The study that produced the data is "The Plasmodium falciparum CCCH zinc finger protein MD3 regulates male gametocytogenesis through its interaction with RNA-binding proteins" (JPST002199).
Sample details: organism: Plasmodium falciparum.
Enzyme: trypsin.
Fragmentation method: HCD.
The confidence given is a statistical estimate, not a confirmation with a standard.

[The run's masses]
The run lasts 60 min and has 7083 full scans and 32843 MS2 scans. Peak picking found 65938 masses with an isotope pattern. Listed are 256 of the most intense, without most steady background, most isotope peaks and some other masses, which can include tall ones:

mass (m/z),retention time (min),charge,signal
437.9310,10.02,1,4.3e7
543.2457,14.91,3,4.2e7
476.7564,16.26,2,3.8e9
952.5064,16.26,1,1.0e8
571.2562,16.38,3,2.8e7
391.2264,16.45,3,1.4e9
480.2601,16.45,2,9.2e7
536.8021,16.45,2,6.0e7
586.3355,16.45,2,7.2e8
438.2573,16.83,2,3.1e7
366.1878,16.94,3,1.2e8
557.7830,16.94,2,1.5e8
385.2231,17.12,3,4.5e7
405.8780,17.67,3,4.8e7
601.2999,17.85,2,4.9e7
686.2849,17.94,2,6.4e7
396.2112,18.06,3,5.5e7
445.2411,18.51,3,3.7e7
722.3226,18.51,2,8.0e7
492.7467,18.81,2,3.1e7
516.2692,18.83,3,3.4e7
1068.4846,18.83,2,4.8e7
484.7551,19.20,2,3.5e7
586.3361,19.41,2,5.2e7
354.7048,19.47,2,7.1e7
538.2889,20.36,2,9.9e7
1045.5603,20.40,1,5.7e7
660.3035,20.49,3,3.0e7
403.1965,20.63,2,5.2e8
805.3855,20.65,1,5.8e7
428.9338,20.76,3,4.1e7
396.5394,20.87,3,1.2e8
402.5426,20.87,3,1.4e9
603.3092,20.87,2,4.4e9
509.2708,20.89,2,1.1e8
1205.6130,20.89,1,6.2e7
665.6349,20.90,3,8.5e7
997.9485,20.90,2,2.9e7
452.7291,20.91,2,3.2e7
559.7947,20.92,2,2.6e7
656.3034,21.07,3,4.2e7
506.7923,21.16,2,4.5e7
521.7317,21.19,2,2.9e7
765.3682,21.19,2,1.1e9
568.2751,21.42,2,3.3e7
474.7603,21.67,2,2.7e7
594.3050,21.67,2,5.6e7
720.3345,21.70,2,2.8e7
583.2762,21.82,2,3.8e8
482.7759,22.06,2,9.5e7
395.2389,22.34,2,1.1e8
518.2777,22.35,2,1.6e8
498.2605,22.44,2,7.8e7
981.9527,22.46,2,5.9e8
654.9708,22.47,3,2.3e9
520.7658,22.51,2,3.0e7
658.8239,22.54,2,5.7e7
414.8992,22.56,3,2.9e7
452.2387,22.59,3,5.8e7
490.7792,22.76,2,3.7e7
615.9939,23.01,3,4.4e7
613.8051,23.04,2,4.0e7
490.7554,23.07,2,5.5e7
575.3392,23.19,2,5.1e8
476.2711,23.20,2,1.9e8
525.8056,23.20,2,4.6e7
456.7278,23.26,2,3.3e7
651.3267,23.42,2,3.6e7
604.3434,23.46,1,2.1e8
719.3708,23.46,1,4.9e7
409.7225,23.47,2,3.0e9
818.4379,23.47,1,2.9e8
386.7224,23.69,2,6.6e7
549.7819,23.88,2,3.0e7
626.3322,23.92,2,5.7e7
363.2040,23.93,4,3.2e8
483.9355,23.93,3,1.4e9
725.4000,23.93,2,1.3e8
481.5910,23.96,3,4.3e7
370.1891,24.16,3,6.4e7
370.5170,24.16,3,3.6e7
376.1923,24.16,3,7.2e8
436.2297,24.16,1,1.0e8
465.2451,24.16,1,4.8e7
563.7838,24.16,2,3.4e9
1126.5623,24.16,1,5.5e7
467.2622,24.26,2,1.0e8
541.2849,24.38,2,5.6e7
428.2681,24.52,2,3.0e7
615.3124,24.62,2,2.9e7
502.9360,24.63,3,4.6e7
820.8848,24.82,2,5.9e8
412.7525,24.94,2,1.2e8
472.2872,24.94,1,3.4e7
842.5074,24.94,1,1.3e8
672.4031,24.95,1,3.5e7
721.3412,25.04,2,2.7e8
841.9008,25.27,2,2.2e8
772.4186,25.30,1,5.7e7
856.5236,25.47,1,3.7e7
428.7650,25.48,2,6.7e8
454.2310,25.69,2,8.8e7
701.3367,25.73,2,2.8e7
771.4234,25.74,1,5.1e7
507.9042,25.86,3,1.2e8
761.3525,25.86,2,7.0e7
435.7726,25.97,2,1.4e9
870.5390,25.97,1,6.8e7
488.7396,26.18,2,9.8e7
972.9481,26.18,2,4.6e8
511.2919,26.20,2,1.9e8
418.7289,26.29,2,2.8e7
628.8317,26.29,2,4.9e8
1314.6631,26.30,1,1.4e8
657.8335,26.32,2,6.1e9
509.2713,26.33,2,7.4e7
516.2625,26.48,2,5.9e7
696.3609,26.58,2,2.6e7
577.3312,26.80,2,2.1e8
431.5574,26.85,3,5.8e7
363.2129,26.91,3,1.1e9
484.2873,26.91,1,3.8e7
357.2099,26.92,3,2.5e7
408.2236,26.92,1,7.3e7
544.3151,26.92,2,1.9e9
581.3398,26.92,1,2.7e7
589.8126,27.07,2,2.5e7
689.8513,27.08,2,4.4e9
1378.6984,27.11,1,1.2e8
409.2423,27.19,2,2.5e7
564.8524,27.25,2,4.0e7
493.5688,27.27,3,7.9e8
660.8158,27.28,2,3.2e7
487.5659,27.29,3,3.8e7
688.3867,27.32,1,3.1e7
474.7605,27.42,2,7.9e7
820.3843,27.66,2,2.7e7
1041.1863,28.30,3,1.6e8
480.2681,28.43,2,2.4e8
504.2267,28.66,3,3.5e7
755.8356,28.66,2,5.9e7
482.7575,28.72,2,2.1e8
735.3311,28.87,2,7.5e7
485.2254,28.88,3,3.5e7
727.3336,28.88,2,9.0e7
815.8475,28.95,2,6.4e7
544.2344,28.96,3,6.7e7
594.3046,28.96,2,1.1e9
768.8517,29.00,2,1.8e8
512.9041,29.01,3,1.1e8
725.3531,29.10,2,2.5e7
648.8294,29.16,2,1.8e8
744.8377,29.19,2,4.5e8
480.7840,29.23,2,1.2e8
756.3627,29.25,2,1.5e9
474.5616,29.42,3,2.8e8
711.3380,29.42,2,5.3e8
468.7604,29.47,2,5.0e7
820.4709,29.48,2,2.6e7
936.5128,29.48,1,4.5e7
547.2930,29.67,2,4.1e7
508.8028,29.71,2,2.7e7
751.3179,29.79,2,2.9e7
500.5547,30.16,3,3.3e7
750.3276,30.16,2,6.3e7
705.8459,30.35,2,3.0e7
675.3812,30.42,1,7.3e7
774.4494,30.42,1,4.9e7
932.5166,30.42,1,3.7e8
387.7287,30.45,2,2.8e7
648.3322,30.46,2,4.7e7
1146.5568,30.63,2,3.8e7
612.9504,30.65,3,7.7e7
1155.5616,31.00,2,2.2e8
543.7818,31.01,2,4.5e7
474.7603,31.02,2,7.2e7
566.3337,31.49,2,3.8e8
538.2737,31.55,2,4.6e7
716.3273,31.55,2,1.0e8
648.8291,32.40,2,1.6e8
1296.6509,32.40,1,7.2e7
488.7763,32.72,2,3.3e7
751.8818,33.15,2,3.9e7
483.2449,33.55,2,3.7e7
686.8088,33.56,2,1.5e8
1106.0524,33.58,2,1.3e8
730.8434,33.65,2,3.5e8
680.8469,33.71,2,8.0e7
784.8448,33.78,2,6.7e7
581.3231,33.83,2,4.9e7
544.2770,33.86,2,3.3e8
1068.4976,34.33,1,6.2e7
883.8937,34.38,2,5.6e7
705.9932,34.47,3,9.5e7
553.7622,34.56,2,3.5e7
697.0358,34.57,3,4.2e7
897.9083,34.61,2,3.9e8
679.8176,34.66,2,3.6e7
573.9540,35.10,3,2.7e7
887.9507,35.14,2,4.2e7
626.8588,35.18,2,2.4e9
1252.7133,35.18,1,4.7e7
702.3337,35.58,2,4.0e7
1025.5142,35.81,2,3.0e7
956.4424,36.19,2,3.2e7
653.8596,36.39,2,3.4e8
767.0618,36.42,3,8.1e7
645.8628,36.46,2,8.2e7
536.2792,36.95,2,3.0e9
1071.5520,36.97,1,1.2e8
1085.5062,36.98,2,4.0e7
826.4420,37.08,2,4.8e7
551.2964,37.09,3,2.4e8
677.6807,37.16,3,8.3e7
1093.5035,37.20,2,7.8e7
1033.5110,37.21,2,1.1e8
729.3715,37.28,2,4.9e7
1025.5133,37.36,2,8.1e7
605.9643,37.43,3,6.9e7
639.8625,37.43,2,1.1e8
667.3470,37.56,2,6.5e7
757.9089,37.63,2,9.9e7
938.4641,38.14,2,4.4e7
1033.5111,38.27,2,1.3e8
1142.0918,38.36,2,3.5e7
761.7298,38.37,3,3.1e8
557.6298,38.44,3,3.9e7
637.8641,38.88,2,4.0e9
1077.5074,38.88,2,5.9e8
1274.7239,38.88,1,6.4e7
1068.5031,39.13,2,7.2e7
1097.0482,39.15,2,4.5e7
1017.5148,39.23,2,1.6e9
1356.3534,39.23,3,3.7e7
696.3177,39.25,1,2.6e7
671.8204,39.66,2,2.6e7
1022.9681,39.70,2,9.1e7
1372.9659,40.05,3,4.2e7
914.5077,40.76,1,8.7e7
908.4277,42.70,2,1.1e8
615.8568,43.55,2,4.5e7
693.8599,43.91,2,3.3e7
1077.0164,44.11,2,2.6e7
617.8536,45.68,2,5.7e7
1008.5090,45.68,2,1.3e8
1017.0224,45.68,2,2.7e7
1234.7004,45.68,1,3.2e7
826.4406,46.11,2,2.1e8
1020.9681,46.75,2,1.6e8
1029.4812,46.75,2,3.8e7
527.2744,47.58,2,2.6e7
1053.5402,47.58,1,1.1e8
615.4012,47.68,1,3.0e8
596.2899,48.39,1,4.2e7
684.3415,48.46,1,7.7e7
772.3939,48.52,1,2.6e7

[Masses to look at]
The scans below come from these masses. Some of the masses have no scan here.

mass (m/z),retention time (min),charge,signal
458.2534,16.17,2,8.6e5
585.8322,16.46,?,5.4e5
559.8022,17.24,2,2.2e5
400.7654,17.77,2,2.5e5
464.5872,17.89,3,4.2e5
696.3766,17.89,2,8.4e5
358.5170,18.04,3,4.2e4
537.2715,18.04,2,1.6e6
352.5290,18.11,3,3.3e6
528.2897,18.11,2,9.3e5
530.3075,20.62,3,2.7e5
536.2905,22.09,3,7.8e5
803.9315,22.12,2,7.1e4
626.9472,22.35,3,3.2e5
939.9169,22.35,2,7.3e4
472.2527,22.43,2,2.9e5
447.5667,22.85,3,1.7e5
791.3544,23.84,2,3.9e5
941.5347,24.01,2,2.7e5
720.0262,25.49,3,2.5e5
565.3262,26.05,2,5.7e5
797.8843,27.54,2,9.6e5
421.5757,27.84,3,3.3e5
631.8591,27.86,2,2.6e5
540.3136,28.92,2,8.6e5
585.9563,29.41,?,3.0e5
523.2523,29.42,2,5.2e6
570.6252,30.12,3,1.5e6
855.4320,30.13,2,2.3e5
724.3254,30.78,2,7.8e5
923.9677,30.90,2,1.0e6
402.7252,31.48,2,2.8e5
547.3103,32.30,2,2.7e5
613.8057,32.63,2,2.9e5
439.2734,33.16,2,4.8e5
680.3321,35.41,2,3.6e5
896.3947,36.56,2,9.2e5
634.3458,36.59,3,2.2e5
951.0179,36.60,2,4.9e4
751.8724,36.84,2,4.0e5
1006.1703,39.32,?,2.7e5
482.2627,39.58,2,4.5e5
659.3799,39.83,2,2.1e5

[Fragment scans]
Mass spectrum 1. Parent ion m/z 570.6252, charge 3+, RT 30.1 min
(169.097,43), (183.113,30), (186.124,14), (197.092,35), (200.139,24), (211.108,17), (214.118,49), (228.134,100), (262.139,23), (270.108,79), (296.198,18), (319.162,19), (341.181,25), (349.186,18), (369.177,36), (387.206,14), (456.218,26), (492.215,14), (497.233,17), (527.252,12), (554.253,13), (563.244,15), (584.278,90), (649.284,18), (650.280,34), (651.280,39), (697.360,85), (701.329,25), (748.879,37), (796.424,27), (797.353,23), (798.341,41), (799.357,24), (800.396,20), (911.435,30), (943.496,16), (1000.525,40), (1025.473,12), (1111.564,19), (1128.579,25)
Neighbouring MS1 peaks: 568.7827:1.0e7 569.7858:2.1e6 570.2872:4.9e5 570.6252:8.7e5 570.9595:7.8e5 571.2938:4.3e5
Best hit: VNPGDVQGFVIGAHGDK
Reliability: almost certain
Fragment assignments:
a_2	186.124
b_2-NH3	197.092
VQ-CO internal	200.139
b_2	214.118
VQ internal	228.134
y_2	262.139
PGD internal	270.108
y_3	319.162
y_7++	349.186
PGDV internal	369.177
y_4	456.218
PGDVQ internal	497.233
y_5	527.252
PGDVQG internal	554.253
y_6	584.278
y_7	697.360
y_15++	748.879
y_8	796.424
y_9	943.496
y_10	1000.525
y_11-NH3	1111.564
y_11	1128.579

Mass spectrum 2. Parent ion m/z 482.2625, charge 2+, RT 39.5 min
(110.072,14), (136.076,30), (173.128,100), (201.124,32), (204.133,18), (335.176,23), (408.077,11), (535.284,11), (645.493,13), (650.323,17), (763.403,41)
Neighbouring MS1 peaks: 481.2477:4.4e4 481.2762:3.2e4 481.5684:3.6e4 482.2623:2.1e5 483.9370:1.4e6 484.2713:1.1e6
Best hit: SLLDSLMGK
Reliability: almost certain
Fragment assignments:
a_2	173.128
b_2	201.124
y_2	204.133
y_3	335.176
y_5	535.284
y_6	650.323
y_7	763.403

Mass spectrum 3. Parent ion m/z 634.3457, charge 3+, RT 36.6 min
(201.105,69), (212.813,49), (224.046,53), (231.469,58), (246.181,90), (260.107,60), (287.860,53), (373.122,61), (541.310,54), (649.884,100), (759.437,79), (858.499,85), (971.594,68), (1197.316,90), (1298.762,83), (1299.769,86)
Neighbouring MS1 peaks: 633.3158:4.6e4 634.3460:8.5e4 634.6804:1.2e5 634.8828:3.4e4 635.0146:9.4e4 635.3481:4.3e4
Best hit: VC[Carbamidomethyl]ETIPMVLVGNKVDVK
Reliability: highly likely
Fragment assignments:
y_2	246.181
b_2	260.107
y_12++	649.884
y_7	759.437
y_8	858.499
y_9	971.594
y_12	1298.762
y_12 13C	1299.769

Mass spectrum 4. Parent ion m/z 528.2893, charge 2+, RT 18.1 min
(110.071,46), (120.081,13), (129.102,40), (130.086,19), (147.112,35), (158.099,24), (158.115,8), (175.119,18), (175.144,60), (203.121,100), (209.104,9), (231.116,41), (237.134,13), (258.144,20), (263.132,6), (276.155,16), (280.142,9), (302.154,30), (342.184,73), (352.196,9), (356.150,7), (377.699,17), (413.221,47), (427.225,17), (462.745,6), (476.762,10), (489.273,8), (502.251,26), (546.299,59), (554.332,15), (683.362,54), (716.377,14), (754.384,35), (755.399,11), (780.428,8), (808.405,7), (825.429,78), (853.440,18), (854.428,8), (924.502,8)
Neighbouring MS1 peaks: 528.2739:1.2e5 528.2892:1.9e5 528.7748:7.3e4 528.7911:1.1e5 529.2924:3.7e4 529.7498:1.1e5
Best hit: KEAPKPEEK
Reliability: about even
Not ruled out: LPKNTPEEK, about even
The evidence is split between these peptides.
Fragment assignments, assuming the first:
y_1-H2O	129.102
y_1-NH3	130.086
y_1	147.112
b_2	258.144
y_2	276.155
y_4	502.251
b_5	554.332
b_7	780.428

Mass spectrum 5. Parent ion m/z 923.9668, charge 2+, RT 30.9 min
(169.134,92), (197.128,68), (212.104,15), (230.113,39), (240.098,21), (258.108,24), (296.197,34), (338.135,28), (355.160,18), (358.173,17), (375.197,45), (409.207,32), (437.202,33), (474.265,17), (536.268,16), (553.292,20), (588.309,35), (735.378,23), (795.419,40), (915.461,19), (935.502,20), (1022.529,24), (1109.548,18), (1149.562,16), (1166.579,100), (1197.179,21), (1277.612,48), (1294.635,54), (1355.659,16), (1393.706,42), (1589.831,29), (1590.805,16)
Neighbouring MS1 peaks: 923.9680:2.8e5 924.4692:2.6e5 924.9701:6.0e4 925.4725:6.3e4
Best hit: QEPVVQGSSSLFNVNNK
Reliability: almost certain
Fragment assignments:
PV-CO internal	169.134
PV internal	197.128
a_2	230.113
b_2-H2O	240.098
b_2	258.108
PVV internal	296.197
b_3-NH3	338.135
b_3	355.160
y_3-NH3	358.173
y_3	375.197
b_4-NH3	437.202
y_4	474.265
b_5-NH3	536.268
b_5	553.292
y_5	588.309
y_6	735.378
y_15++	795.419
prec-NH3++	915.461
y_8	935.502
y_9	1022.529
y_10	1109.548
y_11-NH3	1149.562
y_11	1166.579
y_12-NH3	1277.612
y_12	1294.635
b_13-H2O	1355.659
y_13	1393.706
y_15	1589.831

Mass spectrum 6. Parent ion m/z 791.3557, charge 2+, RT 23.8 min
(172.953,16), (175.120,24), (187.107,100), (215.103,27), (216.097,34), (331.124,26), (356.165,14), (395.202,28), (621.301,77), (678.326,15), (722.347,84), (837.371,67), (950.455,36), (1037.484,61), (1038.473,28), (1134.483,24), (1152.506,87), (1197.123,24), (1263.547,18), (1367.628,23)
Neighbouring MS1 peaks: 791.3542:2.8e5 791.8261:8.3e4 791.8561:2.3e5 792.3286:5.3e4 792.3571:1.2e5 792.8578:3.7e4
Best hit: DVSQDSLDTPEGYR
Reliability: almost certain
Fragment assignments:
y_1	175.120
a_2	187.107
b_2	215.103
SQ internal	216.097
SQD internal	331.124
y_3	395.202
y_5	621.301
y_6	722.347
y_7	837.371
y_8	950.455
y_9	1037.484
y_10	1152.506
y_11-NH3	1263.547
y_12	1367.628

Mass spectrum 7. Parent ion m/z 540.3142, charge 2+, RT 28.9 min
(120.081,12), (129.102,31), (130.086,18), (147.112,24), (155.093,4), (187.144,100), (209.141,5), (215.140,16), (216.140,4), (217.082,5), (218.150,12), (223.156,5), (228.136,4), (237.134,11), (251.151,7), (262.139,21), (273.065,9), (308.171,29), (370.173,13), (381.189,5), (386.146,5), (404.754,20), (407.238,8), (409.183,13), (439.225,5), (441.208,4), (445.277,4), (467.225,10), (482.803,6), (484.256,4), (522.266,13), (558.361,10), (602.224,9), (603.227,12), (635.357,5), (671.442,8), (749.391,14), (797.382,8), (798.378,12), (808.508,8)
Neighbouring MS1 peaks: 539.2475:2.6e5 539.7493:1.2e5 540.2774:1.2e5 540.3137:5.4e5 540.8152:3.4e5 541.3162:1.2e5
Best hit: DGVHIINLAK
Reliability: almost certain
Fragment assignments:
y_1-H2O	129.102
y_1-NH3	130.086
y_1	147.112
y_2	218.150
a_4	381.189
y_7++	404.754
GVHI internal	407.238
b_4	409.183
y_4	445.277
y_9++	482.803
b_5	522.266
y_5	558.361
b_6	635.357
y_6	671.442
b_7	749.391
y_7	808.508

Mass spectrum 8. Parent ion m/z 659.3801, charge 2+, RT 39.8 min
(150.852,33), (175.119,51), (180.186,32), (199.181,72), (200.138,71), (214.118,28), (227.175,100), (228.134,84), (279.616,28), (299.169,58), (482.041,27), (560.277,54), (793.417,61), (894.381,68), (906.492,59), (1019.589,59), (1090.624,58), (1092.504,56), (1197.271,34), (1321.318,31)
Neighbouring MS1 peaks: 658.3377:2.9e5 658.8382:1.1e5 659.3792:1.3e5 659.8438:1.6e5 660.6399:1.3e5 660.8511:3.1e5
Best hit: NLALIQTEFIR
Reliability: almost certain
Fragment assignments:
y_1	175.119
LI-CO internal	199.181
a_2	200.138
LI internal	227.175
b_2	228.134
b_3	299.169
y_6	793.417
y_7	906.492
y_8	1019.589
y_9	1090.624

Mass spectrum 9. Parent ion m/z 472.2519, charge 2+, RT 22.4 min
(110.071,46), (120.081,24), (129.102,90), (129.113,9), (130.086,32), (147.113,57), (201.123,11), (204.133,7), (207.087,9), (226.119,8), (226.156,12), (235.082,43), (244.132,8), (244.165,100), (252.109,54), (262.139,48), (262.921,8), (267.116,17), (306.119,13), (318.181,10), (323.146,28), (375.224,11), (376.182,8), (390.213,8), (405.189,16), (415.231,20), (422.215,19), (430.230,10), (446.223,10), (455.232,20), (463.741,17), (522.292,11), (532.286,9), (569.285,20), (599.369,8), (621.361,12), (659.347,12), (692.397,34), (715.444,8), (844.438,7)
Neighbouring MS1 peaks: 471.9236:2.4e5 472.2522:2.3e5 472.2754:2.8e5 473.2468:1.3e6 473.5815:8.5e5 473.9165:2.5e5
Best hit: NHAVFIDK
Reliability: almost certain
Fragment assignments:
Imm-H	110.071
Imm-F	120.081
y_1-H2O	129.102
y_1-NH3	130.086
y_1	147.113
b_2-NH3	235.082
y_2-H2O	244.132
b_2	252.109
y_2	262.139
b_3-NH3	306.119
AVF internal	318.181
b_3	323.146
y_3	375.224
b_4-NH3	405.189
y_7++	415.231
b_4	422.215
prec-NH3++	463.741
y_4	522.292
b_5	569.285
y_5	621.361
y_6	692.397

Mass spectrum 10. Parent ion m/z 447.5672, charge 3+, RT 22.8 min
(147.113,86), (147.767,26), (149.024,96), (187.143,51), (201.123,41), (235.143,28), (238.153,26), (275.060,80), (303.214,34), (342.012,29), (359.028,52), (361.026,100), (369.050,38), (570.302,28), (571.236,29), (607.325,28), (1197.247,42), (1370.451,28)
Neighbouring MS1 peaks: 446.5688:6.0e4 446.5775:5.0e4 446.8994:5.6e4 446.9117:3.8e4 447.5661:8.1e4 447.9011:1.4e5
Best hit: no confident match

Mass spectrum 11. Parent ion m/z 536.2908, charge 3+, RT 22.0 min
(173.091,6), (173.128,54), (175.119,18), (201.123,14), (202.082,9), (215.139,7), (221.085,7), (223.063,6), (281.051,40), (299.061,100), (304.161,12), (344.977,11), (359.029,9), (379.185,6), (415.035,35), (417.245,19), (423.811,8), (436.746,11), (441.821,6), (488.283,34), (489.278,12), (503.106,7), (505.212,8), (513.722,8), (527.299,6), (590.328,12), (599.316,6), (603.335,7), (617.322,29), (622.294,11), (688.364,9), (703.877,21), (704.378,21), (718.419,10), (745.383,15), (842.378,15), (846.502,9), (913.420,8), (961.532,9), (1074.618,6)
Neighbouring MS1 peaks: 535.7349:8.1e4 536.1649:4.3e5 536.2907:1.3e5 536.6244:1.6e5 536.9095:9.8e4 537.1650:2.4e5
Best hit: SLSNMLDKKTTVNR
Reliability: almost certain
Fragment assignments:
a_2	173.128
y_1	175.119
b_2	201.123
y_4	489.278
y_5	590.328
y_10++	603.335
y_12++	703.877
y_12++ 13C	704.378
y_6	718.419
y_7	846.502
y_8	961.532
y_9	1074.618

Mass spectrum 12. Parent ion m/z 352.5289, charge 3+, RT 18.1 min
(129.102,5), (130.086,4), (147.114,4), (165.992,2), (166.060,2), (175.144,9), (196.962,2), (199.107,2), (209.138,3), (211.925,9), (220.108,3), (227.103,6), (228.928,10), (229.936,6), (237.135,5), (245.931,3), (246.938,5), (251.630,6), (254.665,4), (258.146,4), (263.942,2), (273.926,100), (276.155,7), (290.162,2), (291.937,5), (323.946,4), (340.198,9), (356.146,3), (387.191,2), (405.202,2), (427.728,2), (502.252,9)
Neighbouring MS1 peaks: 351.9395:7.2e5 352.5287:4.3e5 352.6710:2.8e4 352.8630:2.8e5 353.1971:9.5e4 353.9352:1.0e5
Best hit: KEAPKPEEK
Reliability: almost certain
Fragment assignments:
y_1-H2O	129.102
y_1-NH3	130.086
y_1	147.114
y_4++	251.630
b_2	258.146
y_2	276.155
y_3-H2O	387.191
y_3	405.202
y_4	502.252

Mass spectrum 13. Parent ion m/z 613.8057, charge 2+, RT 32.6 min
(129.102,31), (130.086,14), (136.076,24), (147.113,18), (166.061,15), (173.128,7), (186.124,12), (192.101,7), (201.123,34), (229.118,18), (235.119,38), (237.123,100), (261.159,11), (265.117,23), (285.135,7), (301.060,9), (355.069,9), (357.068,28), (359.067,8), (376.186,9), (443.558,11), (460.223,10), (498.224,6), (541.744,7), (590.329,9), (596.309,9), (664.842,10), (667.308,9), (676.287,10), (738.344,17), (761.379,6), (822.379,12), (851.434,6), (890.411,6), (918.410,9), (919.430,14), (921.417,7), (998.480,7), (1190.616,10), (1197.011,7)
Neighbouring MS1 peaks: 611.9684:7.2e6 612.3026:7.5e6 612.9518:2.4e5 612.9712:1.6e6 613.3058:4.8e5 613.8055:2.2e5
Best hit: DLFLAYNENK
Reliability: almost certain
Fragment assignments:
y_1-H2O	129.102
y_1-NH3	130.086
Imm-Y	136.076
y_1	147.113
a_2	201.123
b_2	229.118
y_2	261.159
b_3	376.186
y_5	667.308
y_6	738.344
y_7	851.434
y_8	998.480

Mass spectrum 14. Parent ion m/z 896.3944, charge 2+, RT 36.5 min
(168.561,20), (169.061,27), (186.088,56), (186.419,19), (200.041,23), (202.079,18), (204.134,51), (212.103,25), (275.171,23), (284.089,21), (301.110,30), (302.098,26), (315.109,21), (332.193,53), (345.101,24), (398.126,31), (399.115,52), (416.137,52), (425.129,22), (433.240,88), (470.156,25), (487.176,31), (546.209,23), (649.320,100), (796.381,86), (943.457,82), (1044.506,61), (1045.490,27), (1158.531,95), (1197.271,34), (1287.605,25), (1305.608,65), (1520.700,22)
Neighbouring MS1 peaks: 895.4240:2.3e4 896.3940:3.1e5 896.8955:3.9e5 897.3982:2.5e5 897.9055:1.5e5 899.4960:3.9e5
Best hit: ANDDAFNTFFSETGAGK
Reliability: almost certain
Fragment assignments:
b_2-NH3	169.061
b_2	186.088
y_2	204.134
y_3	275.171
b_3-NH3	284.089
b_3	301.110
DDA internal	302.098
y_4	332.193
NDD internal	345.101
b_4-H2O	398.126
b_4-NH3	399.115
b_4	416.137
y_5	433.240
b_5-NH3	470.156
b_5	487.176
y_7	649.320
y_8	796.381
y_9	943.457
y_10	1044.506
y_11	1158.531
y_12-H2O	1287.605
y_12	1305.608

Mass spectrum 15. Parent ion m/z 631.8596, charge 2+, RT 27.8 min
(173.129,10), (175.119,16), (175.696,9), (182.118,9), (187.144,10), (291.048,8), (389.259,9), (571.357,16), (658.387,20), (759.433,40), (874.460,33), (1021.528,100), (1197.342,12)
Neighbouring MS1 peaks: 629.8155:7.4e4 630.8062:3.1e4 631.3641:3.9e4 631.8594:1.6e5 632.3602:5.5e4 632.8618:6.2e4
Best hit: LKFDTSPSIVR
Reliability: almost certain
Fragment assignments:
y_1	175.119
b_3	389.259
y_5	571.357
y_6	658.387
y_7	759.433
y_8	874.460
y_9	1021.528

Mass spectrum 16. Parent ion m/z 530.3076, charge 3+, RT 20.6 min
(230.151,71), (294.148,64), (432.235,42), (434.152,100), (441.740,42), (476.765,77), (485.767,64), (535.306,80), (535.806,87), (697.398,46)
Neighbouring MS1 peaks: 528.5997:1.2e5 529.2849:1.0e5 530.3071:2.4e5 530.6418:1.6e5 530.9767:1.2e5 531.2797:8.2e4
Best hit: ISRKPDTTAVIIM[Oxidation]K
Reliability: highly likely
Fragment assignments:
y_2-CH4SO	230.151
y_2	294.148
b_8-NH3++	441.740
b_9-H2O++	476.765
b_9++	485.767
b_10++	535.306
b_10++ 13C	535.806
b_6	697.398

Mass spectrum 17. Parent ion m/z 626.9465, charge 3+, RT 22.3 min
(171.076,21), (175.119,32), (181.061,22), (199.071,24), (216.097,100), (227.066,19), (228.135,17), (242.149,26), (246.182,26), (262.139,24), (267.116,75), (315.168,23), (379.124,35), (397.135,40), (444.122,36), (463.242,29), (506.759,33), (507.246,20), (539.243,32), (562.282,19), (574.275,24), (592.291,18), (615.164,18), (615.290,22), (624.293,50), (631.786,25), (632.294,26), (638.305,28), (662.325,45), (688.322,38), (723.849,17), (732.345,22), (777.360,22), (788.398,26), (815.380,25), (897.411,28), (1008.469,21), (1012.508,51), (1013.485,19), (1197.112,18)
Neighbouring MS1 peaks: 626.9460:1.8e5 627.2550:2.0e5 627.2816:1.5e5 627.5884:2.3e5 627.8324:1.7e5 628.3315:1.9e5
Best hit: EDSTALNNHMQVGGYDK
Reliability: highly likely
Fragment assignments:
b_2-H2O	227.066
y_2	262.139
y_5	539.243
y_11++	631.786
y_11++ 13C	632.294
y_6	638.305
y_12++	688.322
y_13++	723.849
y_8	897.411

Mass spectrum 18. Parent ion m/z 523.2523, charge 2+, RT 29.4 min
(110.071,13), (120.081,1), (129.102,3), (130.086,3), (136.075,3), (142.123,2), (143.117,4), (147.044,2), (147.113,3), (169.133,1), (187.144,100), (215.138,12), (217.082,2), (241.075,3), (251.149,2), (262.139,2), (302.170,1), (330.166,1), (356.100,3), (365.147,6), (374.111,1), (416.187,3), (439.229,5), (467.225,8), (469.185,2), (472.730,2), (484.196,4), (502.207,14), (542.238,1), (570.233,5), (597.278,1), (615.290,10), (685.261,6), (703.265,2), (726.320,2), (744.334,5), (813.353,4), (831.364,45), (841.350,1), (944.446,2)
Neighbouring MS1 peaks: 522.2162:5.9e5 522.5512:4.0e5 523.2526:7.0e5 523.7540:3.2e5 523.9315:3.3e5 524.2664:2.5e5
Best hit: TDAVLDESPV
Reliability: highly likely
Fragment assignments:
y_2	215.138
b_2	217.082
y_3	302.170
b_6-H2O	597.278
b_6	615.290
b_7-H2O	726.320
b_7	744.334
b_8-H2O	813.353
b_8	831.364
y_9	944.446

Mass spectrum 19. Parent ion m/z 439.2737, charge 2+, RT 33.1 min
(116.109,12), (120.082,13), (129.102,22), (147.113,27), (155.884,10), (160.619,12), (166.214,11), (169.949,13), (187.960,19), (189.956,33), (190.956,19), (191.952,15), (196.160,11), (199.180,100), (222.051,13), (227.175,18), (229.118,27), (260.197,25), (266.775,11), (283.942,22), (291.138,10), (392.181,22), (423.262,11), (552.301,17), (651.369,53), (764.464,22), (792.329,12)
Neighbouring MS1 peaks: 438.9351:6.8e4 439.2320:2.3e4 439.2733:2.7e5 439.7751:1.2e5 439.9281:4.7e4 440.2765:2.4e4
Best hit: IIEVYLK
Reliability: about even
Not ruled out: LLVEYLK, about even
The evidence is split between these peptides.
Fragment assignments, assuming the first:
y_1-H2O	129.102
y_1	147.113
a_2	199.180
b_2	227.175
EV internal	229.118
y_2	260.197
EVY internal	392.181
y_3	423.262
y_5	651.369
y_6	764.464

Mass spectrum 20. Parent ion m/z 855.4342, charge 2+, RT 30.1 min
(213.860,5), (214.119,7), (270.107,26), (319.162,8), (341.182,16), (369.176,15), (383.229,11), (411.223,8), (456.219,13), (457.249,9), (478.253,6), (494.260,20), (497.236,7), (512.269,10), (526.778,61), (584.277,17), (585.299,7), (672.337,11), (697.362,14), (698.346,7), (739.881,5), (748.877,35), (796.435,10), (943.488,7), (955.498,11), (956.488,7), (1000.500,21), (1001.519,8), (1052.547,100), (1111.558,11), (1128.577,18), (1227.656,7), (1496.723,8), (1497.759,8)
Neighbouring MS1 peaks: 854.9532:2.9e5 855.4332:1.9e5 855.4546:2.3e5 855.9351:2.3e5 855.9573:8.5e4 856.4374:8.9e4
Same neutral mass as scan 1, at another charge and at about the same time. Shared peaks include that scan's y_3, y_4, y_6, y_7, y_8, y_9, y_11 and y_15++.
Best hit: VNPGDVQGFVIGAHGDK
Reliability: almost certain
Fragment assignments:
b_2	214.119
PGD internal	270.107
y_3	319.162
PGDV internal	369.176
y_4	456.219
PGDVQ internal	497.236
y_6	584.277
y_7	697.362
y_15-H2O++	739.881
y_15++	748.877
y_8	796.435
y_9	943.488
y_11-NH3	1111.558
y_11	1128.577
y_12	1227.656
y_15	1496.723

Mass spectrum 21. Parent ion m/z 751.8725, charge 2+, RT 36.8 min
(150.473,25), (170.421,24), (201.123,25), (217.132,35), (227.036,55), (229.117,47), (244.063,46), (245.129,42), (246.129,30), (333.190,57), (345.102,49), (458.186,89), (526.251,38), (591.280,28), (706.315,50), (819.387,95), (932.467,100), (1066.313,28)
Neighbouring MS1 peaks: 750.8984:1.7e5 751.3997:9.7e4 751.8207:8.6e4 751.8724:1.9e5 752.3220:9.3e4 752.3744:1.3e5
Best hit: IDDNIILDEEWK
Reliability: almost certain
Fragment assignments:
a_2	201.123
b_2	229.117
y_2	333.190
DDN internal	345.102
b_4	458.186
y_4	591.280
y_6	819.387
y_7	932.467

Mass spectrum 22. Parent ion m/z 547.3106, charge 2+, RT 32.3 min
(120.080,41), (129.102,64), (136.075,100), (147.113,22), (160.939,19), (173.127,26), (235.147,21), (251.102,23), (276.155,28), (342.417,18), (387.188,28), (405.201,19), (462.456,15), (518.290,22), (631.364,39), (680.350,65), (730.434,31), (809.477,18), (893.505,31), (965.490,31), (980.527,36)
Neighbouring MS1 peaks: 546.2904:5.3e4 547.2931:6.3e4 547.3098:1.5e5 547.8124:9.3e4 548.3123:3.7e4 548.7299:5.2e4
Best hit: ISYVLLEEK
Reliability: almost certain
Fragment assignments:
y_1-H2O	129.102
Imm-Y	136.075
y_1	147.113
a_2	173.127
SY internal	251.102
y_2	276.155
y_3-H2O	387.188
y_3	405.201
y_4	518.290
y_5	631.364
y_6	730.434
y_7	893.505
y_8	980.527

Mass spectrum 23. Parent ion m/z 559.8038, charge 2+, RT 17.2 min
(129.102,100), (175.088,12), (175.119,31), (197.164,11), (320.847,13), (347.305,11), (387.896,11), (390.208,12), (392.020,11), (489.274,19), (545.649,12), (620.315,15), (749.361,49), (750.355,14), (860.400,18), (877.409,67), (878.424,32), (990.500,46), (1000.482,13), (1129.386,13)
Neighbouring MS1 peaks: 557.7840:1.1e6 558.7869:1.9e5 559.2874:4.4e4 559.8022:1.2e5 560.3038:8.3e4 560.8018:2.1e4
Best hit: KLQEMVSQR
Reliability: almost certain
Fragment assignments:
y_1	175.119
y_3	390.208
y_4	489.274
y_5	620.315
y_6	749.361
y_7-NH3	860.400
y_7	877.409
y_8	990.500

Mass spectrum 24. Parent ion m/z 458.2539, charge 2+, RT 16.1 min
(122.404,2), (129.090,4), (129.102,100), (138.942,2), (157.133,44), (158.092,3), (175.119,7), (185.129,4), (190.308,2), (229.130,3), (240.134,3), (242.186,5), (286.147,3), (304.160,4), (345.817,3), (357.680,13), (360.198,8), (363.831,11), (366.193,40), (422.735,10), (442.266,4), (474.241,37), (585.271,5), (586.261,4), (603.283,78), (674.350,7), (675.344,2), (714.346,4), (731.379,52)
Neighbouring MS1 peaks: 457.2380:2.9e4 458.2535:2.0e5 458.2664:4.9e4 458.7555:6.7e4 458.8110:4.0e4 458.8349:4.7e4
Best hit: LAKEGGGAGR
Reliability: almost certain
Fragment assignments:
a_2	157.133
y_1-NH3	158.092
y_1	175.119
b_2	185.129
y_3-NH3	286.147
y_8-NH3++	357.680
y_4	360.198
y_8++	366.193
b_4	442.266
y_6	474.241
y_7-H2O	585.271
y_7-NH3	586.261
y_7	603.283
y_8-NH3	714.346
y_8	731.379

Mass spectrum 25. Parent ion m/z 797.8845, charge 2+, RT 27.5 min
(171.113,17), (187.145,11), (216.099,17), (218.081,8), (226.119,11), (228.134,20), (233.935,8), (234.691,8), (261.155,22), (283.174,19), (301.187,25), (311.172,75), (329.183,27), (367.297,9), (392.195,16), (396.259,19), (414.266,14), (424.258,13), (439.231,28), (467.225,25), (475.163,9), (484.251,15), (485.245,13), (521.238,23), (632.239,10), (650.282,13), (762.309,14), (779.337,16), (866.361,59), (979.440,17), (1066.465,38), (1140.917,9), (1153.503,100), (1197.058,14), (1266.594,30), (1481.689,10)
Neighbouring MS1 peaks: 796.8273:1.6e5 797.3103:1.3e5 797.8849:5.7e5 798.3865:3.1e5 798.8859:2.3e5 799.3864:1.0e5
Best hit: LGGTISSISEEEMNK
Reliability: almost certain
Fragment assignments:
b_2	171.113
GGT internal	216.099
b_3	228.134
y_2	261.155
a_4	301.187
b_4-H2O	311.172
b_4	329.183
y_3	392.195
b_5-H2O	424.258
SEEE internal	475.163
y_4	521.238
y_5	650.282
y_7	866.361
y_8	979.440
y_9	1066.465
y_10	1153.503
y_11	1266.594
y_14	1481.689

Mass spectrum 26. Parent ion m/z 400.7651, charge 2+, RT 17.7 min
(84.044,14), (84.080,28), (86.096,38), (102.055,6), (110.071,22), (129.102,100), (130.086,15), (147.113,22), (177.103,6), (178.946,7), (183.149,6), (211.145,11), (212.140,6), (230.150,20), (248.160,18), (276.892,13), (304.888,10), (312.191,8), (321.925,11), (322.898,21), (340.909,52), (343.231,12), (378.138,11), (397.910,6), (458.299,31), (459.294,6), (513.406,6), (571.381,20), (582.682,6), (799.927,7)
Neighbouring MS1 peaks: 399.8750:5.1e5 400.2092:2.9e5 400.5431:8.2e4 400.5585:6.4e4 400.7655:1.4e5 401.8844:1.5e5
Best hit: TKIPITK
Reliability: highly likely
Fragment assignments:
Imm-K-NH3	84.080
Imm-L/I	86.096
y_1-H2O	129.102
y_1-NH3	130.086
y_1	147.113
b_2-H2O	212.140
b_2	230.150
y_2	248.160
PIT internal	312.191
b_3	343.231
y_4	458.299
y_5	571.381

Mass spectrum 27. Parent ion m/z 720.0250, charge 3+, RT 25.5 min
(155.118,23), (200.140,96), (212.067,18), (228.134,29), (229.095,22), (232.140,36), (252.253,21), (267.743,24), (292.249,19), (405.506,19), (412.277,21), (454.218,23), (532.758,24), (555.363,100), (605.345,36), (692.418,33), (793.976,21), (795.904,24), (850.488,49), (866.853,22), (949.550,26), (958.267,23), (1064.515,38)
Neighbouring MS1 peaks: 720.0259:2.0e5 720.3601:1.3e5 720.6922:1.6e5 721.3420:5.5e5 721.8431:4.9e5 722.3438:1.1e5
Best hit: NINNNTSSSNYVSAHPIIGR
Reliability: highly likely
Fragment assignments:
a_2	200.140
b_2	228.134
NN internal	229.095
y_2	232.140
y_5	555.363
y_6	692.418
y_8	850.488
y_9	949.550

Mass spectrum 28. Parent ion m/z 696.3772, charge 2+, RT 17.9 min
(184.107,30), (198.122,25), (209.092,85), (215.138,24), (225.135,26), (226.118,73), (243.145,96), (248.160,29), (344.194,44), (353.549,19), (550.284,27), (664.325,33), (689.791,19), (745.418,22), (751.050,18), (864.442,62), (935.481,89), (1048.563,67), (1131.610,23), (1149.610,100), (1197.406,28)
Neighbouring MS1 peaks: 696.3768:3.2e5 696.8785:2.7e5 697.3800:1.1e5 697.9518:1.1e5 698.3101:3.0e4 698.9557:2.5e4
Best hit: NKTLASLNSTNTK
Reliability: almost certain
Fragment assignments:
TL internal	215.138
b_2-H2O	225.135
b_2-NH3	226.118
b_2	243.145
y_2	248.160
b_3	344.194
y_5	550.284
y_6	664.325
y_8	864.442
y_9	935.481
y_10	1048.563
y_11-H2O	1131.610
y_11	1149.610

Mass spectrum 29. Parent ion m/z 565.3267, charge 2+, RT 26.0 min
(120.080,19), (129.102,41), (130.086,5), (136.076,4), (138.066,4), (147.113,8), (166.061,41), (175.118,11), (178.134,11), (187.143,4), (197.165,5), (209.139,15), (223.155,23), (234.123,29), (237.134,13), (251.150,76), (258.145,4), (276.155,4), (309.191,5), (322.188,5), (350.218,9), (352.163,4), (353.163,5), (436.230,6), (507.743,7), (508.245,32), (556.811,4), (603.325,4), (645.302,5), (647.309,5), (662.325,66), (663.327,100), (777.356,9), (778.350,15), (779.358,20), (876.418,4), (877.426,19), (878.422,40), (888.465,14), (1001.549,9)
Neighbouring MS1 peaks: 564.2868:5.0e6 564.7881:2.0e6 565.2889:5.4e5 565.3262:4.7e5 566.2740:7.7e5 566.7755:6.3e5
Best hit: KLGIDVEVEK
Reliability: highly likely
Fragment assignments:
y_1-H2O	129.102
y_1-NH3	130.086
y_1	147.113
y_2-H2O	258.145
y_2	276.155
prec-NH3++	556.811
y_8	888.465
y_9	1001.549

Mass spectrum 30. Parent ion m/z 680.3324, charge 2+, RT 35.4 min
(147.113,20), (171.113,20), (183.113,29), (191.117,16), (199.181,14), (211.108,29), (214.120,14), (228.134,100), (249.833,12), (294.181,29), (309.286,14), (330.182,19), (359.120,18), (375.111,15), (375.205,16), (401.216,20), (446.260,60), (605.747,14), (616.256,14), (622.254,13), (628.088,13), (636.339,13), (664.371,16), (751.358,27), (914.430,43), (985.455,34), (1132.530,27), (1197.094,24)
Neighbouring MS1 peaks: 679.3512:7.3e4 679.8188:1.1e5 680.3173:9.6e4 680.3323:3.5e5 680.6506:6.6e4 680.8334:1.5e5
Best hit: LNFAYDENVFK
Reliability: almost certain
Fragment assignments:
y_1	147.113
b_2-NH3	211.108
NV internal	214.120
b_2	228.134
y_2	294.181
DEN internal	359.120
b_3	375.205
y_5	636.339
y_6	751.358
y_7	914.430
y_8	985.455
y_9	1132.530

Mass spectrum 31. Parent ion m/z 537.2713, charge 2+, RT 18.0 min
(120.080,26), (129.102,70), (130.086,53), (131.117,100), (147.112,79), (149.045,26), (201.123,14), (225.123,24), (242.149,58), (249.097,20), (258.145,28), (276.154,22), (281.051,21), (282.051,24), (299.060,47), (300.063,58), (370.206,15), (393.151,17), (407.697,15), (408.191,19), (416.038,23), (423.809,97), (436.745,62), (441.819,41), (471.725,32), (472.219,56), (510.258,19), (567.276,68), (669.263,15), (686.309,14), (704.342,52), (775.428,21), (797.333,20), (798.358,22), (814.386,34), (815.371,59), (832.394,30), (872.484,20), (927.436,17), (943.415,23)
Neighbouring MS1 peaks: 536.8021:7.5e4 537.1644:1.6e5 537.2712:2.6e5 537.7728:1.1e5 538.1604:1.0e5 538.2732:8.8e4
Best hit: LQQHGSFEK
Reliability: almost certain
Fragment assignments:
Imm-F	120.080
y_1-H2O	129.102
y_1-NH3	130.086
y_1	147.112
b_2-NH3	225.123
b_2	242.149
y_2-H2O	258.145
y_2	276.154
b_3	370.206
y_7-H2O++	407.697
y_7-NH3++	408.191
y_8-H2O++	471.725
y_8-NH3++	472.219
y_4	510.258
y_5	567.276
y_6	704.342
y_7-H2O	814.386
y_7-NH3	815.371
y_7	832.394
b_8	927.436
y_8-NH3	943.415

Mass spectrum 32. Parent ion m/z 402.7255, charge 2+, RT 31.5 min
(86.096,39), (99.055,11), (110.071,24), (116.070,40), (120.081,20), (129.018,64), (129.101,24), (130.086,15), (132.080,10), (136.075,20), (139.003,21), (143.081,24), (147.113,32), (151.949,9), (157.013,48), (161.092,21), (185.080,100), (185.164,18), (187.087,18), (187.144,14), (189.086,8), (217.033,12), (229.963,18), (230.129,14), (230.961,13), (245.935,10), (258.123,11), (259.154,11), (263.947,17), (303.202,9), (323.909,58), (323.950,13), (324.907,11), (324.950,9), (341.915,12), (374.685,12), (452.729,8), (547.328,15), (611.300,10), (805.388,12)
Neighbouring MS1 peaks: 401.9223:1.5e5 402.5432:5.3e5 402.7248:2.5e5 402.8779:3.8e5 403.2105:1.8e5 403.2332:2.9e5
Best hit: AWIMGVK
Reliability: more likely than not
Fragment assignments:
Imm-L/I	86.096
y_1-H2O	129.101
y_1-NH3	130.086
y_1	147.113
a_2	230.129
b_2	258.123
y_3	303.202
y_5	547.328

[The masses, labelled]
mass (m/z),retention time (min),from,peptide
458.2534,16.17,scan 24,LAKEGGGAGR
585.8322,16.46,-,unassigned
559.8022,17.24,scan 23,KLQEMVSQR
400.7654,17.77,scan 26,TKIPITK
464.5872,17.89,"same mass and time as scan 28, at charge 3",NKTLASLNSTNTK
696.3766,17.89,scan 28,NKTLASLNSTNTK
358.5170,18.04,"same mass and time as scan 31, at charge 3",LQQHGSFEK
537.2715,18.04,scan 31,LQQHGSFEK
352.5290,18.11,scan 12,KEAPKPEEK
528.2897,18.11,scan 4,KEAPKPEEK (only a guess)
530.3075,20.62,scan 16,ISRKPDTTAVIIM[Oxidation]K
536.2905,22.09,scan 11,SLSNMLDKKTTVNR
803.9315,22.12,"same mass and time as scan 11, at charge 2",SLSNMLDKKTTVNR
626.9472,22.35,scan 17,EDSTALNNHMQVGGYDK
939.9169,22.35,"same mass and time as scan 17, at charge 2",EDSTALNNHMQVGGYDK
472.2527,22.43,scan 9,NHAVFIDK
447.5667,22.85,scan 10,unassigned
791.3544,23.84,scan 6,DVSQDSLDTPEGYR
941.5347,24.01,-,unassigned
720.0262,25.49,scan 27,NINNNTSSSNYVSAHPIIGR
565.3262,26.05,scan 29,KLGIDVEVEK
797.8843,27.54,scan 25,LGGTISSISEEEMNK
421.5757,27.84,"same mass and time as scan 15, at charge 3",LKFDTSPSIVR
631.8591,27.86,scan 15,LKFDTSPSIVR
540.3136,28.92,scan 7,DGVHIINLAK
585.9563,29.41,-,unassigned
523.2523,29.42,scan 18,TDAVLDESPV
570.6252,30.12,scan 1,VNPGDVQGFVIGAHGDK
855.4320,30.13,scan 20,VNPGDVQGFVIGAHGDK
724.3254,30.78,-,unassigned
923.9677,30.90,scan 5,QEPVVQGSSSLFNVNNK
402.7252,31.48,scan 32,AWIMGVK (uncertain)
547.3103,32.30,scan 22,ISYVLLEEK
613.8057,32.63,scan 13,DLFLAYNENK
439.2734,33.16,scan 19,IIEVYLK (only a guess)
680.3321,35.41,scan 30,LNFAYDENVFK
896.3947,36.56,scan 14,ANDDAFNTFFSETGAGK
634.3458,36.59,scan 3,VC[Carbamidomethyl]ETIPMVLVGNKVDVK
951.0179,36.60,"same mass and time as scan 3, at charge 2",VC[Carbamidomethyl]ETIPMVLVGNKVDVK
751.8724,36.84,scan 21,IDDNIILDEEWK
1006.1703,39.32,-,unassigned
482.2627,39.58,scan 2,SLLDSLMGK
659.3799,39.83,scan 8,NLALIQTEFIR